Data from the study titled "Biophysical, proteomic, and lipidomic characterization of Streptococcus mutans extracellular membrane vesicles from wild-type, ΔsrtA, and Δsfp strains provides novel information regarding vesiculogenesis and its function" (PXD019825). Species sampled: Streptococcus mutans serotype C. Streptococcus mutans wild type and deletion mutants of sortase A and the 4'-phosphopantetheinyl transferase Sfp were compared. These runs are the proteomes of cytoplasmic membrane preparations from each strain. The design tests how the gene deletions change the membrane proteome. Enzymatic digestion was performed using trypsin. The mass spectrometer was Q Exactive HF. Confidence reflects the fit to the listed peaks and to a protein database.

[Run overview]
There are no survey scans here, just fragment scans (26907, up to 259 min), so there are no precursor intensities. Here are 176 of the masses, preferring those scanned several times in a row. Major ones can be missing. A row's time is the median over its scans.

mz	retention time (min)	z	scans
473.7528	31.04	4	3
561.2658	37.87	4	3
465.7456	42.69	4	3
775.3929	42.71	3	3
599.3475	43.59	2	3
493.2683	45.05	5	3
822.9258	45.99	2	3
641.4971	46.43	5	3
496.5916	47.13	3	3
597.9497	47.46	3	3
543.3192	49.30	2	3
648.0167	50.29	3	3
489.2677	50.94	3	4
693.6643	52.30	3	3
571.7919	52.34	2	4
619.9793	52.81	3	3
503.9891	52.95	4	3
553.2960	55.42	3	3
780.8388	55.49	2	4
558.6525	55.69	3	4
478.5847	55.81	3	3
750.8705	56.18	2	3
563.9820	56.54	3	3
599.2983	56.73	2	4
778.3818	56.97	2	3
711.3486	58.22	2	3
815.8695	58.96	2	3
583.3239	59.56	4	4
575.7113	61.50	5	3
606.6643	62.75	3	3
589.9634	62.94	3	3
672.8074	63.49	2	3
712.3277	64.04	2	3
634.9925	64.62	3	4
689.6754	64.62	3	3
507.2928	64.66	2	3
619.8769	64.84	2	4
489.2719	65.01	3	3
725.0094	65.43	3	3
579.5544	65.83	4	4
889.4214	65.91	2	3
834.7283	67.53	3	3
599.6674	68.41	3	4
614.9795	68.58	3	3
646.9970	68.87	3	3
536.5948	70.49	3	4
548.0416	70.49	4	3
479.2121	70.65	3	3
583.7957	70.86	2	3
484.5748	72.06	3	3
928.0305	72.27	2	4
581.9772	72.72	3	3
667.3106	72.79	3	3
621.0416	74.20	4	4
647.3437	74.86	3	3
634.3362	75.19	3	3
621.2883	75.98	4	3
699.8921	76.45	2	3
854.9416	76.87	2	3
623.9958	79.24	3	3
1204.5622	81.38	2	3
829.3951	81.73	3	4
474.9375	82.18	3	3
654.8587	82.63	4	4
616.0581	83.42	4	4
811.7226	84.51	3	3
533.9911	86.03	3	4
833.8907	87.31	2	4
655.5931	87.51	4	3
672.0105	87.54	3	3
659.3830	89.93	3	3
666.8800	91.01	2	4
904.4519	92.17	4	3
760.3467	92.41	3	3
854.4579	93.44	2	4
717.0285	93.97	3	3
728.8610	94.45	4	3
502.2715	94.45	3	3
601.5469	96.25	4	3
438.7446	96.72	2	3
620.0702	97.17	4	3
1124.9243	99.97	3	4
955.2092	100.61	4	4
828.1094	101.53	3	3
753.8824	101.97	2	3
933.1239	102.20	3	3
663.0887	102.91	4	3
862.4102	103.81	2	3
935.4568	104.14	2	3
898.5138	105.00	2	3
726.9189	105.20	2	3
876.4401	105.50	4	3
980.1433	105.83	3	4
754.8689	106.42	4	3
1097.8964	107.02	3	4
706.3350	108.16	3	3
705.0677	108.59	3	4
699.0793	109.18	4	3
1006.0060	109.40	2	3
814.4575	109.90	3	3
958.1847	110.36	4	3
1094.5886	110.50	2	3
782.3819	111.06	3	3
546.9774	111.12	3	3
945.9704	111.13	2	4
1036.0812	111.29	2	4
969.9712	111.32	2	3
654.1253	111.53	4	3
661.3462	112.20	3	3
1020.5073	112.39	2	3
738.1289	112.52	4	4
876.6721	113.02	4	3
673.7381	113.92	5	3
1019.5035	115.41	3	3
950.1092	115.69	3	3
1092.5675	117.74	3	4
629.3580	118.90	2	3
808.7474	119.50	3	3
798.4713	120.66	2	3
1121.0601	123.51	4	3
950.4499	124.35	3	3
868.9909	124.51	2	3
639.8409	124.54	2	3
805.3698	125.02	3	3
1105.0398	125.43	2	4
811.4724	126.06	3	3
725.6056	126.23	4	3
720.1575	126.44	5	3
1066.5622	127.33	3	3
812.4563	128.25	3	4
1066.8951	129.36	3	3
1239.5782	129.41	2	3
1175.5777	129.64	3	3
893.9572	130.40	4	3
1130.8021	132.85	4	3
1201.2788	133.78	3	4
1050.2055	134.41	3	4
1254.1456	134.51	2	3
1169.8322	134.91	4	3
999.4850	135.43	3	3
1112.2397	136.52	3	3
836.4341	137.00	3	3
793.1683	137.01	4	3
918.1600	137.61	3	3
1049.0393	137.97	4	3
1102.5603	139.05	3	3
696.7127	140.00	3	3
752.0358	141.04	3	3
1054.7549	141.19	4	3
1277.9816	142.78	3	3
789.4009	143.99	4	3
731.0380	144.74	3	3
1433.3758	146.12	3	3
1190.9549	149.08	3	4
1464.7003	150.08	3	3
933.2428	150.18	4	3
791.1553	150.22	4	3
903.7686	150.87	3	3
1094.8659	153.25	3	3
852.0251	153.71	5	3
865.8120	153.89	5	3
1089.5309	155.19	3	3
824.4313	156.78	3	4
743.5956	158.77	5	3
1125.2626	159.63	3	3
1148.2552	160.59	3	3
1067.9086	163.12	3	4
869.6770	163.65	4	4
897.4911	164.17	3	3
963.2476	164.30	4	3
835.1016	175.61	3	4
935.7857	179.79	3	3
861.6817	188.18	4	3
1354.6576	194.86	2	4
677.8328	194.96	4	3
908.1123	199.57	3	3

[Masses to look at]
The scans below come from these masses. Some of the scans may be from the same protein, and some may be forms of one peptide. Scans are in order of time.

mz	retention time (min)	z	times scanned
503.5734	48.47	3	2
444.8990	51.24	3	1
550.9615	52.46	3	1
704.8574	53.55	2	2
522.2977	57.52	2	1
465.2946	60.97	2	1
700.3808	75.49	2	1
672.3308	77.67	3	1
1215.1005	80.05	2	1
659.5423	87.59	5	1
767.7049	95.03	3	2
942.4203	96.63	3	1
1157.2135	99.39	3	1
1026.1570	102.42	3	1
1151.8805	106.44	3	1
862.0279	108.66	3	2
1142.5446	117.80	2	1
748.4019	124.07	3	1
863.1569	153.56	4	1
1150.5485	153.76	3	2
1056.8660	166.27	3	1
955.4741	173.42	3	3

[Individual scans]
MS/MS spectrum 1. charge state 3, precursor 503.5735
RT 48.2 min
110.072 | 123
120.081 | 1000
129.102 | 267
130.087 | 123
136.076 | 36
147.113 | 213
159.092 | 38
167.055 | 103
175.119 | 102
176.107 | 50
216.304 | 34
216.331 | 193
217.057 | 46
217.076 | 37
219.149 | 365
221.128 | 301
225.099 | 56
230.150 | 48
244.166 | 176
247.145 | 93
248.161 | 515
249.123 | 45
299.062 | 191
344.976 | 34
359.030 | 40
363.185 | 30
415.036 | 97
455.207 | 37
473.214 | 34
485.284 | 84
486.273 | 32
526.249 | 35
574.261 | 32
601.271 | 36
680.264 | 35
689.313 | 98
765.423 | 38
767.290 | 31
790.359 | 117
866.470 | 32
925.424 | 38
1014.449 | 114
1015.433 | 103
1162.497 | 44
Sequence: VFTFSHTYYDTK (99%)
Source protein: ABC transporter substrate-binding protein/permease (IGS65_004085, A0AAX1K5A2)
Identified fragments: 110.07 = imm(H), 120.08 = imm(F), 129.10 = y1-18, 130.09 = y1-17, 136.08 = imm(Y), 147.11 = y1, 219.15 = a2, 221.13 = FT-28 internal, 225.10 = SH internal, 230.15 = y2-18, 247.15 = b2, 248.16 = y2, 249.12 = FT internal, 363.19 = y3, 455.21 = y7-18^2+, 473.21 = TFSH internal, 526.25 = y4, 689.31 = y5, 790.36 = y6, 1014.45 = y8

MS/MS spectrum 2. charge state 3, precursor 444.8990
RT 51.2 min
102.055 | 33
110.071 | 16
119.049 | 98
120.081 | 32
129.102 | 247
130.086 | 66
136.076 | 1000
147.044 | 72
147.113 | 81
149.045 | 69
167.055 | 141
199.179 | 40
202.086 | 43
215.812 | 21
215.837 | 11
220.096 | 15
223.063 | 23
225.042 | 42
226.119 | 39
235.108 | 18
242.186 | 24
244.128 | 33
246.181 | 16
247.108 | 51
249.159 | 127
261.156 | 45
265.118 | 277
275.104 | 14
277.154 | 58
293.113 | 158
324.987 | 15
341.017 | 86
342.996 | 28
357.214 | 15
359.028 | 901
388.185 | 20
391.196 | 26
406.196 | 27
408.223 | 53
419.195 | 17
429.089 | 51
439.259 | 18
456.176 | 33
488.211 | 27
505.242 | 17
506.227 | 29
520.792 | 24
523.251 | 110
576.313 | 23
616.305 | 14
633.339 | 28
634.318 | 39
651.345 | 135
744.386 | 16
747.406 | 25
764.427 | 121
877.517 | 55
Sequence: YEYLIKDFNK (99%)
Source protein: ABC transporter substrate-binding protein/permease (IGS65_004085, A0AAX1K5A2)
Identified fragments: 102.06 = imm(E), 120.08 = imm(F), 129.10 = y1-18, 130.09 = y1-17, 136.08 = imm(Y), 147.11 = y1, 242.19 = IK internal, 244.13 = y2-17, 249.16 = YL-28 internal, 261.16 = y2, 265.12 = a2, 275.10 = b2-18, 277.15 = YL internal, 293.11 = b2, 357.21 = IKD internal, 388.19 = EYL-18 internal, 391.20 = y3-17, 406.20 = EYL internal, 408.22 = y3, 439.26 = y7^2+, 456.18 = b3, 505.24 = y4-18, 506.23 = y4-17, 520.79 = y8^2+, 523.25 = y4, 576.31 = y9-18^2+, 633.34 = y5-18, 634.32 = y5-17, 651.35 = y5, 747.41 = y6-17, 764.43 = y6, 877.52 = y7

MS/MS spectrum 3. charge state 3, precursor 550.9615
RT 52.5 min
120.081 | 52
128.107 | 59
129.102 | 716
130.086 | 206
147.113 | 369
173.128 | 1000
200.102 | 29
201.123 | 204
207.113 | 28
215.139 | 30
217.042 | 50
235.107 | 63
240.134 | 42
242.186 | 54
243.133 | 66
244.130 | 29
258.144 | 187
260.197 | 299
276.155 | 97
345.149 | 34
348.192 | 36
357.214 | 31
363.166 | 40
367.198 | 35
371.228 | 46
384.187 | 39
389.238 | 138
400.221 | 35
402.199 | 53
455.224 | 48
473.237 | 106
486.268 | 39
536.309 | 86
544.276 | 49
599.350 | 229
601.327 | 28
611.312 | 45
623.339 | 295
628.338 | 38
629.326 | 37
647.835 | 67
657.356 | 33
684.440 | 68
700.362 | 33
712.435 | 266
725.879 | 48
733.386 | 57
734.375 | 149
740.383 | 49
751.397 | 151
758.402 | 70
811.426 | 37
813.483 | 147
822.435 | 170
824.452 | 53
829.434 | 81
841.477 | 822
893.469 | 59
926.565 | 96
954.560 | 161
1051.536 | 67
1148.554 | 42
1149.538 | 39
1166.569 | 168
Sequence: TVGVKN[+0.9840]GTAAQSFLEK (98%)
Source protein: ABC transporter substrate-binding protein/permease (IGS65_004085, A0AAX1K5A2)
Identified fragments: 120.08 = imm(F), 129.10 = y1-18, 130.09 = y1-17, 147.11 = y1, 173.13 = a2, 200.10 = AQ internal, 201.12 = b2, 207.11 = SF-28 internal, 215.14 = LE-28 internal, 235.11 = SF internal, 240.13 = b3-18, 243.13 = LE internal, 244.13 = KN[+0.9840] internal, 258.14 = b3, 276.16 = y2, 348.19 = SFL internal, 357.21 = b4, 363.17 = QSF internal, 367.20 = y6-18^2+, 371.23 = y3-18, 389.24 = y3, 400.22 = GVKN[+0.9840] internal, 402.20 = KN[+0.9840]GT internal, 536.31 = y4, 623.34 = y5, 647.84 = y12^2+, 657.36 = b7, 725.88 = y14^2+, 733.39 = y6-18, 734.38 = y6-17, 751.40 = y6, 758.40 = b8, 811.43 = b9-18, 822.44 = y7, 829.43 = b9, 893.47 = y8, 1051.54 = y10, 1148.55 = y11-18, 1149.54 = y11-17, 1166.57 = y11

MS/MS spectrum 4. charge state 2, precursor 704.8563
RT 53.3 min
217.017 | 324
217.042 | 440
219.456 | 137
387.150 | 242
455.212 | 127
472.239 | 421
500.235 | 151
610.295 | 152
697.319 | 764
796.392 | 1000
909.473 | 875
Sequence: VGDDIIVSSYGQR (90%)
Source protein: Endonuclease MutS2 (mutS2, Q8DSD1)
Identified fragments: 387.15 = b4, 472.24 = a5, 500.24 = b5, 610.30 = y5, 697.32 = y6, 796.39 = y7, 909.47 = y8

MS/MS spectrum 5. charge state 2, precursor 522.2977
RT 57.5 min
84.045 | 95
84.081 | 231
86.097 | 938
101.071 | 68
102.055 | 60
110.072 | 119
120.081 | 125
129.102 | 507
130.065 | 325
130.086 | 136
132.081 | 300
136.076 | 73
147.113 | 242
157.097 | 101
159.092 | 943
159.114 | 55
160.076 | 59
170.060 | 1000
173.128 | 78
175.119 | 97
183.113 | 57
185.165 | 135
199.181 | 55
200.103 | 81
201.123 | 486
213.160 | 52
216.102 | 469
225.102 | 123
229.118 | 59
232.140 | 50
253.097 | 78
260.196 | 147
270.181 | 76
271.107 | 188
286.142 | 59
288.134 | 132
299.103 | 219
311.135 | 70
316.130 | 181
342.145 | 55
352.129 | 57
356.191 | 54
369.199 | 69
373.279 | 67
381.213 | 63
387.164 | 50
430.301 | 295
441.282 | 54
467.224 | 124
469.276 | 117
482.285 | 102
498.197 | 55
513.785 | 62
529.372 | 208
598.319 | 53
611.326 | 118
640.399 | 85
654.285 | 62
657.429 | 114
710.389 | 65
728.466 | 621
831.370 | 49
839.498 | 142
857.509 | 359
Sequence: WEAQVGLIK (99%)
Source protein: Endonuclease MutS2 (mutS2, Q8DSD1)
Identified fragments: 84.05 = imm(E-18), 84.08 = imm(K-17), 86.10 = imm(L/I), 101.07 = imm(Q), 102.06 = imm(E), 129.10 = y1-18, 130.09 = y1-17, 147.11 = y1, 157.10 = VG internal, 159.09 = imm(W), 200.10 = AQ internal, 260.20 = y2, 270.18 = VGL internal, 288.13 = a2, 316.13 = b2, 356.19 = AQVG internal, 373.28 = y3, 387.16 = b3, 430.30 = y4, 498.20 = b4-17, 513.79 = prec-17^2+, 529.37 = y5, 640.40 = y6-17, 654.29 = b6-17, 657.43 = y6, 728.47 = y7, 839.50 = y8-18, 857.51 = y8
Apparently also in the isolation window: DLGVEIKDKDDFVEIHGR (4+, m/z 522.02): 175.12 = y1, 229.12 = b2, 232.14 = y2, 286.14 = b3, 369.20 = y3, 482.29 = y4, 611.33 = y5, 710.39 = y6

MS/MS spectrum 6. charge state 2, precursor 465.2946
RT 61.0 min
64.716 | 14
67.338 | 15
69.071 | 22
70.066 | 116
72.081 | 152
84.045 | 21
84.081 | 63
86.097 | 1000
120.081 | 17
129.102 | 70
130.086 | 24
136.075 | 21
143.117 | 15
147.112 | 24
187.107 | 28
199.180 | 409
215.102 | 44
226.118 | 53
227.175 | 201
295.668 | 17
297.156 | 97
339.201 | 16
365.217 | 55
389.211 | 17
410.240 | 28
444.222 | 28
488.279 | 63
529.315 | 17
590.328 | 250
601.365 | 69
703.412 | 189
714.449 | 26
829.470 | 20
Sequence: IILPQAFK (95%)
Source protein: ABC transporter substrate-binding protein/permease (IGS65_004085, A0AAX1K5A2)
Identified fragments: 70.07 = imm(P), 84.05 = imm(Q-17), 84.08 = imm(K-17), 86.10 = imm(L/I), 120.08 = imm(F), 129.10 = y1-18, 130.09 = y1-17, 147.11 = y1, 199.18 = a2, 226.12 = PQ internal, 227.18 = b2, 295.67 = y5^2+, 297.16 = PQA internal, 339.20 = LPQ internal, 365.22 = y3, 410.24 = LPQA internal, 444.22 = PQAF internal, 590.33 = y5, 703.41 = y6

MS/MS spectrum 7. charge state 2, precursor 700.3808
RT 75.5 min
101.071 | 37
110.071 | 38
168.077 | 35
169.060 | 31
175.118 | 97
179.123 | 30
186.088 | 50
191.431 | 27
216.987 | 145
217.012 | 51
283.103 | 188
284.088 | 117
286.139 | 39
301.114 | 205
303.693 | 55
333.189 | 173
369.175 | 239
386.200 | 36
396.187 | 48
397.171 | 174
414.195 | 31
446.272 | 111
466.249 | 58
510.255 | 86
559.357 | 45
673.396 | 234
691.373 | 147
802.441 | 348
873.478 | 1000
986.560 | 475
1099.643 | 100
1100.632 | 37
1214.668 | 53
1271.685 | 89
Sequence: QGDLLAENLIASR (99%)
Source protein: Endonuclease MutS2 (mutS2, Q8DSD1)
Identified fragments: 101.07 = a1, 168.08 = b2-18, 169.06 = b2-17, 175.12 = y1, 186.09 = b2, 283.10 = b3-18, 284.09 = b3-17, 286.14 = GDL internal, 301.11 = b3, 333.19 = y3, 386.20 = a4, 396.19 = b4-18, 397.17 = b4-17, 414.20 = b4, 446.27 = y4, 510.26 = b5-17, 559.36 = y5, 673.40 = y6, 691.37 = prec-18^2+, 802.44 = y7, 873.48 = y8, 986.56 = y9, 1099.64 = y10, 1214.67 = y11, 1271.69 = y12

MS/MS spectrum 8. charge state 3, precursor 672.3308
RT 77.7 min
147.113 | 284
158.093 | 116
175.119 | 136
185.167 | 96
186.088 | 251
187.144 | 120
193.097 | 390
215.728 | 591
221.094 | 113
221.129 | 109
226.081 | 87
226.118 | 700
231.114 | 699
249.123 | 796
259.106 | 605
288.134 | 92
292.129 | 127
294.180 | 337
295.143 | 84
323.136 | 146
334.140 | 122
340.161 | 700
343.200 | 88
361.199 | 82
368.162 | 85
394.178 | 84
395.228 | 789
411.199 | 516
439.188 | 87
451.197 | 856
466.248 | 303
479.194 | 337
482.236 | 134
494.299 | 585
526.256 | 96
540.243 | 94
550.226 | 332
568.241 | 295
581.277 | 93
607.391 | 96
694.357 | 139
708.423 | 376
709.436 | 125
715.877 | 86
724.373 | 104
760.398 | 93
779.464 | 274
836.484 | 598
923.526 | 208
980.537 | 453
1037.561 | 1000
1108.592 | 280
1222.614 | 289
Sequence: EFGYAPQNAGGSGATIVTFK (99%)
Source protein: Endonuclease MutS2 (mutS2, Q8DSD1)
Identified fragments: 147.11 = y1, 158.09 = NA-28 internal, 186.09 = NA internal, 193.10 = GY-28 internal, 221.09 = GY internal, 226.12 = PQ internal, 249.12 = a2, 259.11 = b2-18, 292.13 = GYA internal, 294.18 = y2, 334.14 = b3, 340.16 = PQN internal, 343.20 = GATI internal, 368.16 = FGY internal, 395.23 = y3, 411.20 = APQN internal, 479.19 = b4-18, 494.30 = y4, 540.24 = a5, 550.23 = b5-18, 568.24 = b5, 607.39 = y5, 708.42 = y6, 715.88 = y15-17^2+, 724.37 = y15^2+, 779.46 = y7, 836.48 = y8, 923.53 = y9, 980.54 = y10, 1037.56 = y11, 1108.59 = y12

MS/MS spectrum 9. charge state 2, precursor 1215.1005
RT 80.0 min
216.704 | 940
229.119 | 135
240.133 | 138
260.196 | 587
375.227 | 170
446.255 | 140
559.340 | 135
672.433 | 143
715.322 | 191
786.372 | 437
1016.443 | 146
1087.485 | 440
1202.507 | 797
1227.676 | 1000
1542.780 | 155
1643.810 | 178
Sequence: KQEEEAATEADPTEVELLADIK (99%)
Source protein: Large-conductance mechanosensitive channel (mscL, A0AAX1K4D4)
Identified fragments: 229.12 = EV internal, 240.13 = b2-17, 260.20 = y2, 375.23 = y3, 446.26 = y4, 559.34 = y5, 672.43 = y6, 715.32 = b6, 786.37 = b7, 1016.44 = b9, 1087.49 = b10, 1202.51 = b11, 1227.68 = y11, 1542.78 = y14, 1643.81 = y15

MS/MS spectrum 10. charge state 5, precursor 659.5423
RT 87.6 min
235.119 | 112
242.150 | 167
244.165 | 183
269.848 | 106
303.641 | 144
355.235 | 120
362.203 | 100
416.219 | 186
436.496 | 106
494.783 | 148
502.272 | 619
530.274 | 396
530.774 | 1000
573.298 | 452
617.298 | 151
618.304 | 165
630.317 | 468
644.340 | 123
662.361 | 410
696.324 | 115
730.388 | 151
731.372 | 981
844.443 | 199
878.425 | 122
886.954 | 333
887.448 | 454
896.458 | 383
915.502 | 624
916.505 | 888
Sequence: HPLLSNPIANDLHFEHDTTAILITGPNTGGK (60%)
Source protein: Endonuclease MutS2 (mutS2, Q8DSD1), if the peptide is right
Identified fragments: 235.12 = b2, 362.20 = y4, 573.30 = y6, 630.32 = y7, 644.34 = b6-18, 662.36 = b6, 731.37 = y8, 844.44 = y9

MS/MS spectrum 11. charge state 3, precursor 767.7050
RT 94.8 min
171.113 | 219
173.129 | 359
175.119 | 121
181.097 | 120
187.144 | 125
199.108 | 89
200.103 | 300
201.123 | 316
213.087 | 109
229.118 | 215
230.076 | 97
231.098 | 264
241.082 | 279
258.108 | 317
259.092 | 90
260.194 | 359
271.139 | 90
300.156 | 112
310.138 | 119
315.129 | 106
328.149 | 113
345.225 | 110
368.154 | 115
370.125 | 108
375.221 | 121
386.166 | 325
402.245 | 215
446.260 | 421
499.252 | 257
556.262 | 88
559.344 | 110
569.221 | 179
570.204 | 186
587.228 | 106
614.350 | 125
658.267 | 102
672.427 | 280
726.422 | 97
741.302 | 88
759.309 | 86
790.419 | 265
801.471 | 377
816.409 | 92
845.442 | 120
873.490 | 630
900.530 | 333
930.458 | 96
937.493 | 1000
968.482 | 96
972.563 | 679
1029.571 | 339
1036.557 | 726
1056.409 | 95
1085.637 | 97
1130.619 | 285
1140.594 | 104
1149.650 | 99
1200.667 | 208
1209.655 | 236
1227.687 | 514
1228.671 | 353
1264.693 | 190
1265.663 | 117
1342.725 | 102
Compared with scan 9, the neutral mass is about 128.09 Da lighter. The peaks in common include that scan's y2, y3, y4, y5, y6 and y11. Shifted by that mass: that scan's b6 to 587.23 (b5 here), b7 to 658.27 (b6 here).
Sequence: QEEEAATEADPTEVELLADIK (99%)
Source protein: Large-conductance mechanosensitive channel (mscL, A0AAX1K4D4)
Identified fragments: 241.08 = b2-17, 258.11 = b2, 260.19 = y2, 300.16 = LAD internal, 310.14 = PTE-18 internal, 328.15 = PTE internal, 370.13 = b3-17, 375.22 = y3, 446.26 = y4, 556.26 = PTEVE internal, 559.34 = y5, 569.22 = b5-18, 570.20 = b5-17, 587.23 = b5, 614.35 = y11^2+, 658.27 = b6, 672.43 = y6, 741.30 = b7-18, 759.31 = b7, 801.47 = y7, 900.53 = y8, 1029.57 = y9, 1056.41 = b10-18, 1130.62 = y10, 1209.66 = y11-18, 1227.69 = y11, 1342.73 = y12

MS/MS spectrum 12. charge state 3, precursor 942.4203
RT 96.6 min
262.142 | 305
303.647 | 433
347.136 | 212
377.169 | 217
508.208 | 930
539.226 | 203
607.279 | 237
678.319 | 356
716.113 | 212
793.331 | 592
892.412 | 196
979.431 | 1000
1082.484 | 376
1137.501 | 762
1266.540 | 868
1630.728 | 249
Sequence: IKSFDTGDSMYNSLESASVDAVMDDK (90%)
Source protein: ABC transporter substrate-binding protein/permease (IGS65_004085, A0AAX1K5A2)
Identified fragments: 262.14 = y2, 377.17 = y3, 508.21 = y4, 607.28 = y5, 678.32 = y6, 793.33 = y7, 892.41 = y8, 979.43 = y9, 1082.48 = b10, 1137.50 = y11, 1266.54 = y12

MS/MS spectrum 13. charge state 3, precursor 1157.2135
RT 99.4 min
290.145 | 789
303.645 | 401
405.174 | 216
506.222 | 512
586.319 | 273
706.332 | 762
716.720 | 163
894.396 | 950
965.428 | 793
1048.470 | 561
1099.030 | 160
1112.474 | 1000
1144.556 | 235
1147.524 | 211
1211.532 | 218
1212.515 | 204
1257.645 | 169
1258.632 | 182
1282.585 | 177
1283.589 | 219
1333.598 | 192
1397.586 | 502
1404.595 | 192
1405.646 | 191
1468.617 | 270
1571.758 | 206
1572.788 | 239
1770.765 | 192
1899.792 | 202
Sequence: IKTENPGFDAALNTVQSSQADAVM[+15.9949]AGMSITDDR (90%)
Source protein: ABC transporter substrate-binding protein/permease (IGS65_004085, A0AAX1K5A2)
Identified fragments: 290.15 = y2, 405.17 = y3, 506.22 = y4, 586.32 = b5, 706.33 = y6, 894.40 = y8, 965.43 = y9, 1048.47 = y10-64, 1112.47 = y10, 1144.56 = b11, 1211.53 = y11, 1257.65 = b12, 1282.59 = y12, 1283.59 = y25-17^2+, 1333.60 = y13-64, 1397.59 = y13, 1468.62 = y14, 1770.77 = y17

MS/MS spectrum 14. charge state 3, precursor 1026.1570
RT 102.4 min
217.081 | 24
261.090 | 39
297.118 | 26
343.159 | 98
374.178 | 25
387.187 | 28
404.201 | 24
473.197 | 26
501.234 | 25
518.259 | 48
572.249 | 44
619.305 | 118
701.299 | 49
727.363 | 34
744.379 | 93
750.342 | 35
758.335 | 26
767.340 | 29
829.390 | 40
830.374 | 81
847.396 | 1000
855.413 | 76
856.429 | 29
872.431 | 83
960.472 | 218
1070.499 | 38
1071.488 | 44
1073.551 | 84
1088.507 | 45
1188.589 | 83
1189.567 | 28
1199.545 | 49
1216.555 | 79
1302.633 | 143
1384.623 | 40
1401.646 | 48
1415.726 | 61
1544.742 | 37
Sequence: QFAHFLQSEQGQMELNDLLPMTNQEK (99%)
Source protein: a variant or close relative of Endonuclease MutS2 (mutS2, Q8DSD1)
Identified fragments: 217.08 = SE internal, 261.09 = ME internal, 343.16 = LND internal, 387.19 = y3-17, 473.20 = QSEQ internal, 501.23 = y4-17, 518.26 = y4, 572.25 = PMTNQ internal, 619.31 = y5, 727.36 = b6-17, 744.38 = b6, 750.34 = y6, 758.34 = b13-17^2+, 829.39 = y7-18, 830.37 = y7-17, 847.40 = y7, 855.41 = b7-17, 872.43 = b7, 960.47 = y8, 1070.50 = b9-18, 1071.49 = b9-17, 1073.55 = y9, 1088.51 = b9, 1188.59 = y10, 1199.55 = b10-17, 1216.56 = b10, 1302.63 = y11, 1384.62 = b12-17, 1401.65 = b12, 1415.73 = y12, 1544.74 = y13

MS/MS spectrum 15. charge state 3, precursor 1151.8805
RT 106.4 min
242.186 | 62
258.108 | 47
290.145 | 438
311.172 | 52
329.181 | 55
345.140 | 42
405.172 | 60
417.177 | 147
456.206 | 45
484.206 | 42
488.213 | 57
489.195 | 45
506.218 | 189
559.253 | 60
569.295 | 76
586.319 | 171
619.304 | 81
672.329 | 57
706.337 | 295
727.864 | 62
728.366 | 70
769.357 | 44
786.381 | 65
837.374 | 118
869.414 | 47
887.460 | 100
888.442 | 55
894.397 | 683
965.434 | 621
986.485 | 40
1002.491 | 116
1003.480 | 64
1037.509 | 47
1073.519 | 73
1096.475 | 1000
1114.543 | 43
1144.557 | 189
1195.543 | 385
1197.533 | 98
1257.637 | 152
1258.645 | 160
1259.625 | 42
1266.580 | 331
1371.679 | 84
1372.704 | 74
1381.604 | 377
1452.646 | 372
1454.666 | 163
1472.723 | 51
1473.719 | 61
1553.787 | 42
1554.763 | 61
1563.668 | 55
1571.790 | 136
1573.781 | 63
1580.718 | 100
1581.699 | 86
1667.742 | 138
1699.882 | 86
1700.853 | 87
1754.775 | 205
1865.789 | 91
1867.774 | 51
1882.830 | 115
Against scan 13, the neutral mass is about 16.00 Da lighter. The peaks in common include scan 13's b11, b12, y2, y3, y4, y6, y8 and y9. Moved by the same mass: that scan's y10 to 1096.48, y11 to 1195.54, y12 to 1266.58, y13 to 1381.60, y14 to 1452.65.
Sequence: IKTENPGFDAALNTVQSSQADAVMAGMSITDDR (99%)
Source protein: ABC transporter substrate-binding protein/permease (IGS65_004085, A0AAX1K5A2)
Identified fragments: 242.19 = b2, 258.11 = DAA internal, 290.15 = y2, 311.17 = LNT-18 internal, 329.18 = LNT internal, 345.14 = TEN internal, 405.17 = y3, 417.18 = PGFD internal, 488.21 = y4-18, 489.20 = y4-17, 506.22 = y4, 559.25 = PGFDAA internal, 569.30 = b5-17, 586.32 = b5, 619.30 = y5, 706.34 = y6, 727.86 = b14-18^2+, 728.37 = b14-17^2+, 837.37 = y7, 887.46 = b8, 894.40 = y8, 965.43 = y9, 1002.49 = b9, 1073.52 = b10, 1096.48 = y10, 1144.56 = b11, 1195.54 = y11, 1257.64 = b12, 1258.65 = b12 13C, 1266.58 = y12, 1371.68 = b13, 1381.60 = y13, 1452.65 = y14, 1472.72 = b14, 1473.72 = b14 13C, 1553.79 = b15-18, 1554.76 = b15-17, 1563.67 = y15-17, 1571.79 = b15, 1580.72 = y15, 1667.74 = y16, 1699.88 = b16, 1754.78 = y17, 1865.79 = y18-17, 1882.83 = y18

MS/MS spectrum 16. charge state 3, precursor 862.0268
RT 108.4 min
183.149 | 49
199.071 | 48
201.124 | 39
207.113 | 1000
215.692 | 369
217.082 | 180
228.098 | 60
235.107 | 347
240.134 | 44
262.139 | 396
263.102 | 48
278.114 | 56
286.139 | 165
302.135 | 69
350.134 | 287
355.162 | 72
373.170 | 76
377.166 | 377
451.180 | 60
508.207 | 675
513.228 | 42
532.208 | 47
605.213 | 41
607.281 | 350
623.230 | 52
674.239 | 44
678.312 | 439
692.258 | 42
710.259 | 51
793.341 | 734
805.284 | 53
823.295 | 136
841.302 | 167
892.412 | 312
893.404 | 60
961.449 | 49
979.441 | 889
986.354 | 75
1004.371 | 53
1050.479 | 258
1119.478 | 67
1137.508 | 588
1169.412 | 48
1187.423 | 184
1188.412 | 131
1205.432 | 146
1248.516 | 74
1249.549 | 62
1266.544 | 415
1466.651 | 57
Relative to scan 12, this peptide measures about 241.18 Da lighter. Recurring here: scan 12's y3, y5, y6, y7, y8, y9, y11 and y12. Shifted by that mass: scan 12's b10 to 841.30 (b8 here).
Sequence: SFDTGDSMYNSLESASVDAVMDDK (99%)
Source protein: ABC transporter substrate-binding protein/permease (IGS65_004085, A0AAX1K5A2)
Identified fragments: 199.07 = DT-18 internal, 201.12 = SL internal, 207.11 = a2, 217.08 = DT internal, 235.11 = b2, 262.14 = y2, 263.10 = FD internal, 278.11 = YN internal, 286.14 = VDA internal, 302.14 = SVD internal, 350.13 = b3, 373.17 = ASVD internal, 377.17 = y3, 451.18 = b4, 508.21 = b5, 605.21 = b6-18, 607.28 = y5, 623.23 = b6, 678.31 = y6, 692.26 = b7-18, 710.26 = b7, 793.34 = y7, 823.30 = b8-18, 841.30 = b8, 892.41 = y8, 979.44 = y9, 986.35 = b9-18, 1004.37 = b9, 1050.48 = y10, 1137.51 = y11, 1187.42 = b11-18, 1188.41 = b11-17, 1205.43 = b11, 1266.54 = y12, 1466.65 = y14

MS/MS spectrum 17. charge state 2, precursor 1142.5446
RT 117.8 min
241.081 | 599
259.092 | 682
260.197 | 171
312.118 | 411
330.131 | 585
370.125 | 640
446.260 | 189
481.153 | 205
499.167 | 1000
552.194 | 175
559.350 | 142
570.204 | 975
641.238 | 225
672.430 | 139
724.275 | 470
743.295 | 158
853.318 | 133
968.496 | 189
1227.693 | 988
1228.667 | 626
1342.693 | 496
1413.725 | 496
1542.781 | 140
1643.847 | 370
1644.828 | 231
Relative to scan 11, this peptide measures about 17.02 Da lighter. Recurring here: that scan's y2, y4, y5, y6 and y11. Shifted by that mass: that scan's b5 to 570.20, b6 to 641.24.
Sequence: [-17.0265]-QEEEAATEADPTEVELLADIK (99%)
Source protein: Large-conductance mechanosensitive channel (mscL, A0AAX1K4D4)
Identified fragments: 241.08 = b2, 259.09 = EE internal, 260.20 = y2, 312.12 = EEA-18 internal, 330.13 = EEA internal, 370.13 = b3, 446.26 = y4, 481.15 = b4-18, 499.17 = b4, 552.19 = b5-18, 559.35 = y5, 570.20 = b5, 641.24 = b6, 672.43 = y6, 724.28 = b7-18, 853.32 = b8-18, 1227.69 = y11, 1342.69 = y12, 1413.73 = y13, 1542.78 = y14, 1643.85 = y15

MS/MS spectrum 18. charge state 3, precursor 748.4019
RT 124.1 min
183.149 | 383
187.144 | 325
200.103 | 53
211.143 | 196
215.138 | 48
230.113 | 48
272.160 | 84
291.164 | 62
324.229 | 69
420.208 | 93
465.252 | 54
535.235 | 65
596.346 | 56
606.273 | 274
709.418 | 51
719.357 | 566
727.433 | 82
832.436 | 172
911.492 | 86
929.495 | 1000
Sequence: TLGITQLMAQSGLPILADEGSK (99%)
Source protein: Endonuclease MutS2 (mutS2, Q8DSD1)
Identified fragments: 183.15 = LP-28 internal, 187.14 = a2, 200.10 = AQ internal, 211.14 = LP internal, 215.14 = b2, 230.11 = TQ internal, 272.16 = b3, 291.16 = y3, 324.23 = LPI internal, 420.21 = y4, 465.25 = y9^2+, 535.24 = y5, 596.35 = b6-18, 606.27 = y6, 709.42 = b7-18, 719.36 = y7, 727.43 = b7, 832.44 = y8, 911.49 = b9-18

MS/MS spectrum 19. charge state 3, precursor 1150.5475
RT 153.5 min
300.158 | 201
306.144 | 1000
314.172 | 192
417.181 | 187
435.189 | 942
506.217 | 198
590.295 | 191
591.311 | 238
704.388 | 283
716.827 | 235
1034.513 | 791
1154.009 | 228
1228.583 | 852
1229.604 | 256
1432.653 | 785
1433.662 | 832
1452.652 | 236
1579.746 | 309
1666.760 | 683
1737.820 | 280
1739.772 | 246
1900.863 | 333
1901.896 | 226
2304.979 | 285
Sequence: SFAEIADVAQIFQEYASFGFGHSQDISESLR (90%)
Source protein: Endonuclease MutS2 (mutS2, Q8DSD1)
Identified fragments: 306.14 = b3, 314.17 = AEI internal, 417.18 = b4-18, 435.19 = b4, 591.31 = y5, 704.39 = y6, 1034.51 = y9, 1228.58 = y11, 1432.65 = y13, 1433.66 = y13 13C, 1579.75 = y14, 1666.76 = y15, 1737.82 = y16, 1900.86 = y17

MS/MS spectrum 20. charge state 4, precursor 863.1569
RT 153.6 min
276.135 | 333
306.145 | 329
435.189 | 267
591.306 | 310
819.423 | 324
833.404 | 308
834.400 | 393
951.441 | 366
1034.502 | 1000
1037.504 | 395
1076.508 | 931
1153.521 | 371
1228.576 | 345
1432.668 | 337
The same neutral mass as scan 19, in a different charge state and at about the same time. Recurring here: that scan's b3, b4, y5, y9, y11 and y13.
Sequence: SFAEIADVAQIFQEYASFGFGHSQDISESLR (90%)
Source protein: Endonuclease MutS2 (mutS2, Q8DSD1)
Identified fragments: 276.14 = FQ internal, 306.15 = b3, 435.19 = b4, 591.31 = y5, 819.42 = y7, 833.40 = b8, 1034.50 = y9, 1228.58 = y11, 1432.67 = y13

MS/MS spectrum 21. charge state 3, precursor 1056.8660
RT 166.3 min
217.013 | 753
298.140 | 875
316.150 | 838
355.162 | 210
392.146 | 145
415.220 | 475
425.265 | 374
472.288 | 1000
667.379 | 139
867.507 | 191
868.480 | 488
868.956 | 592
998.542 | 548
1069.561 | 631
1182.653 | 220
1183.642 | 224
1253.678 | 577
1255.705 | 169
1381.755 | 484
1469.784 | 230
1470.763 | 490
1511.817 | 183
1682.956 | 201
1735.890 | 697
Sequence: DSLVLFDELGAGTDPQEGAALAMSILEHLR (90%)
Source protein: Endonuclease MutS2 (mutS2, Q8DSD1)
Identified fragments: 298.14 = b3-18, 316.15 = b3, 355.16 = PQE internal, 392.15 = FDE internal, 415.22 = b4, 425.27 = y3, 667.38 = y5, 867.51 = y7, 998.54 = y8, 1069.56 = y9, 1182.65 = y10, 1253.68 = y11, 1381.76 = y13, 1735.89 = y16

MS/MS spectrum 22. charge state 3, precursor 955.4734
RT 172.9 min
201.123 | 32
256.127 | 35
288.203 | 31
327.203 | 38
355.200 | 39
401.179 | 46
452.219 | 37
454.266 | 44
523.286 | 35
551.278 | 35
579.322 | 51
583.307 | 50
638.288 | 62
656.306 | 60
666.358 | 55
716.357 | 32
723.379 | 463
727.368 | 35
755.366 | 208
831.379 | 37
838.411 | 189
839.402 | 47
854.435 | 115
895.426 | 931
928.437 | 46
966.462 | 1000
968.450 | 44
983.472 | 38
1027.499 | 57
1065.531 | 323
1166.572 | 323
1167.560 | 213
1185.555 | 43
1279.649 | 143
Sequence: unknown

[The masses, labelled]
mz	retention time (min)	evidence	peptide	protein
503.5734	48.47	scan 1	VFTFSHTYYDTK	ABC transporter substrate-binding protein/permease (A0AAX1K5A2)
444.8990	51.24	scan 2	YEYLIKDFNK	ABC transporter substrate-binding protein/permease (A0AAX1K5A2)
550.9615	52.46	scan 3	TVGVKN[+0.9840]GTAAQSFLEK	ABC transporter substrate-binding protein/permease (A0AAX1K5A2)
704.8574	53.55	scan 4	VGDDIIVSSYGQR	mutS2
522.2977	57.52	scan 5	WEAQVGLIK	mutS2
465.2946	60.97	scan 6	IILPQAFK	ABC transporter substrate-binding protein/permease (A0AAX1K5A2)
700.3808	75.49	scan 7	QGDLLAENLIASR	mutS2
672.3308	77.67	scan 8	EFGYAPQNAGGSGATIVTFK	mutS2
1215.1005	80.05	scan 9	KQEEEAATEADPTEVELLADIK	mscL
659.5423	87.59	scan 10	HPLLSNPIANDLHFEHDTTAILITGPNTGGK (uncertain)	mutS2, if the peptide is right
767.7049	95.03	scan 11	QEEEAATEADPTEVELLADIK	mscL
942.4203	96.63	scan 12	IKSFDTGDSMYNSLESASVDAVMDDK	ABC transporter substrate-binding protein/permease (A0AAX1K5A2)
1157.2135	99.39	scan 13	IKTENPGFDAALNTVQSSQADAVM[+15.9949]AGMSITDDR	ABC transporter substrate-binding protein/permease (A0AAX1K5A2)
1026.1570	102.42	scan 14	QFAHFLQSEQGQMELNDLLPMTNQEK	a variant or close relative of mutS2
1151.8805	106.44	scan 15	IKTENPGFDAALNTVQSSQADAVMAGMSITDDR	ABC transporter substrate-binding protein/permease (A0AAX1K5A2)
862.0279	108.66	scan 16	SFDTGDSMYNSLESASVDAVMDDK	ABC transporter substrate-binding protein/permease (A0AAX1K5A2)
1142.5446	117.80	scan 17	[-17.0265]-QEEEAATEADPTEVELLADIK	mscL
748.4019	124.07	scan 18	TLGITQLMAQSGLPILADEGSK	mutS2
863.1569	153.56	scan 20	SFAEIADVAQIFQEYASFGFGHSQDISESLR	mutS2
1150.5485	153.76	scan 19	SFAEIADVAQIFQEYASFGFGHSQDISESLR	mutS2
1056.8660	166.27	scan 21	DSLVLFDELGAGTDPQEGAALAMSILEHLR	mutS2
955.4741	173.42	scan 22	no label	-

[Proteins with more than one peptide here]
- Scans 1, 2, 3, 6, 12, 13, 15 and 16: 7 peptides of ABC transporter substrate-binding protein/permease (IGS65_004085, A0AAX1K5A2). These scans cover residues 102-113, 134-149, 158-183, 218-227, 314-346 and 649-656 of its 728 residues.
- Scans 4, 5, 7, 8, 14, 18, 19, 20 and 21: 8 peptides of Endonuclease MutS2 (mutS2, Q8DSD1) or of its close relatives. Scan 10 may belong here too.
- Scans 9, 11 and 17: 2 peptides of Large-conductance mechanosensitive channel (mscL, A0AAX1K4D4). These scans cover residues 99-120 of its 127 residues.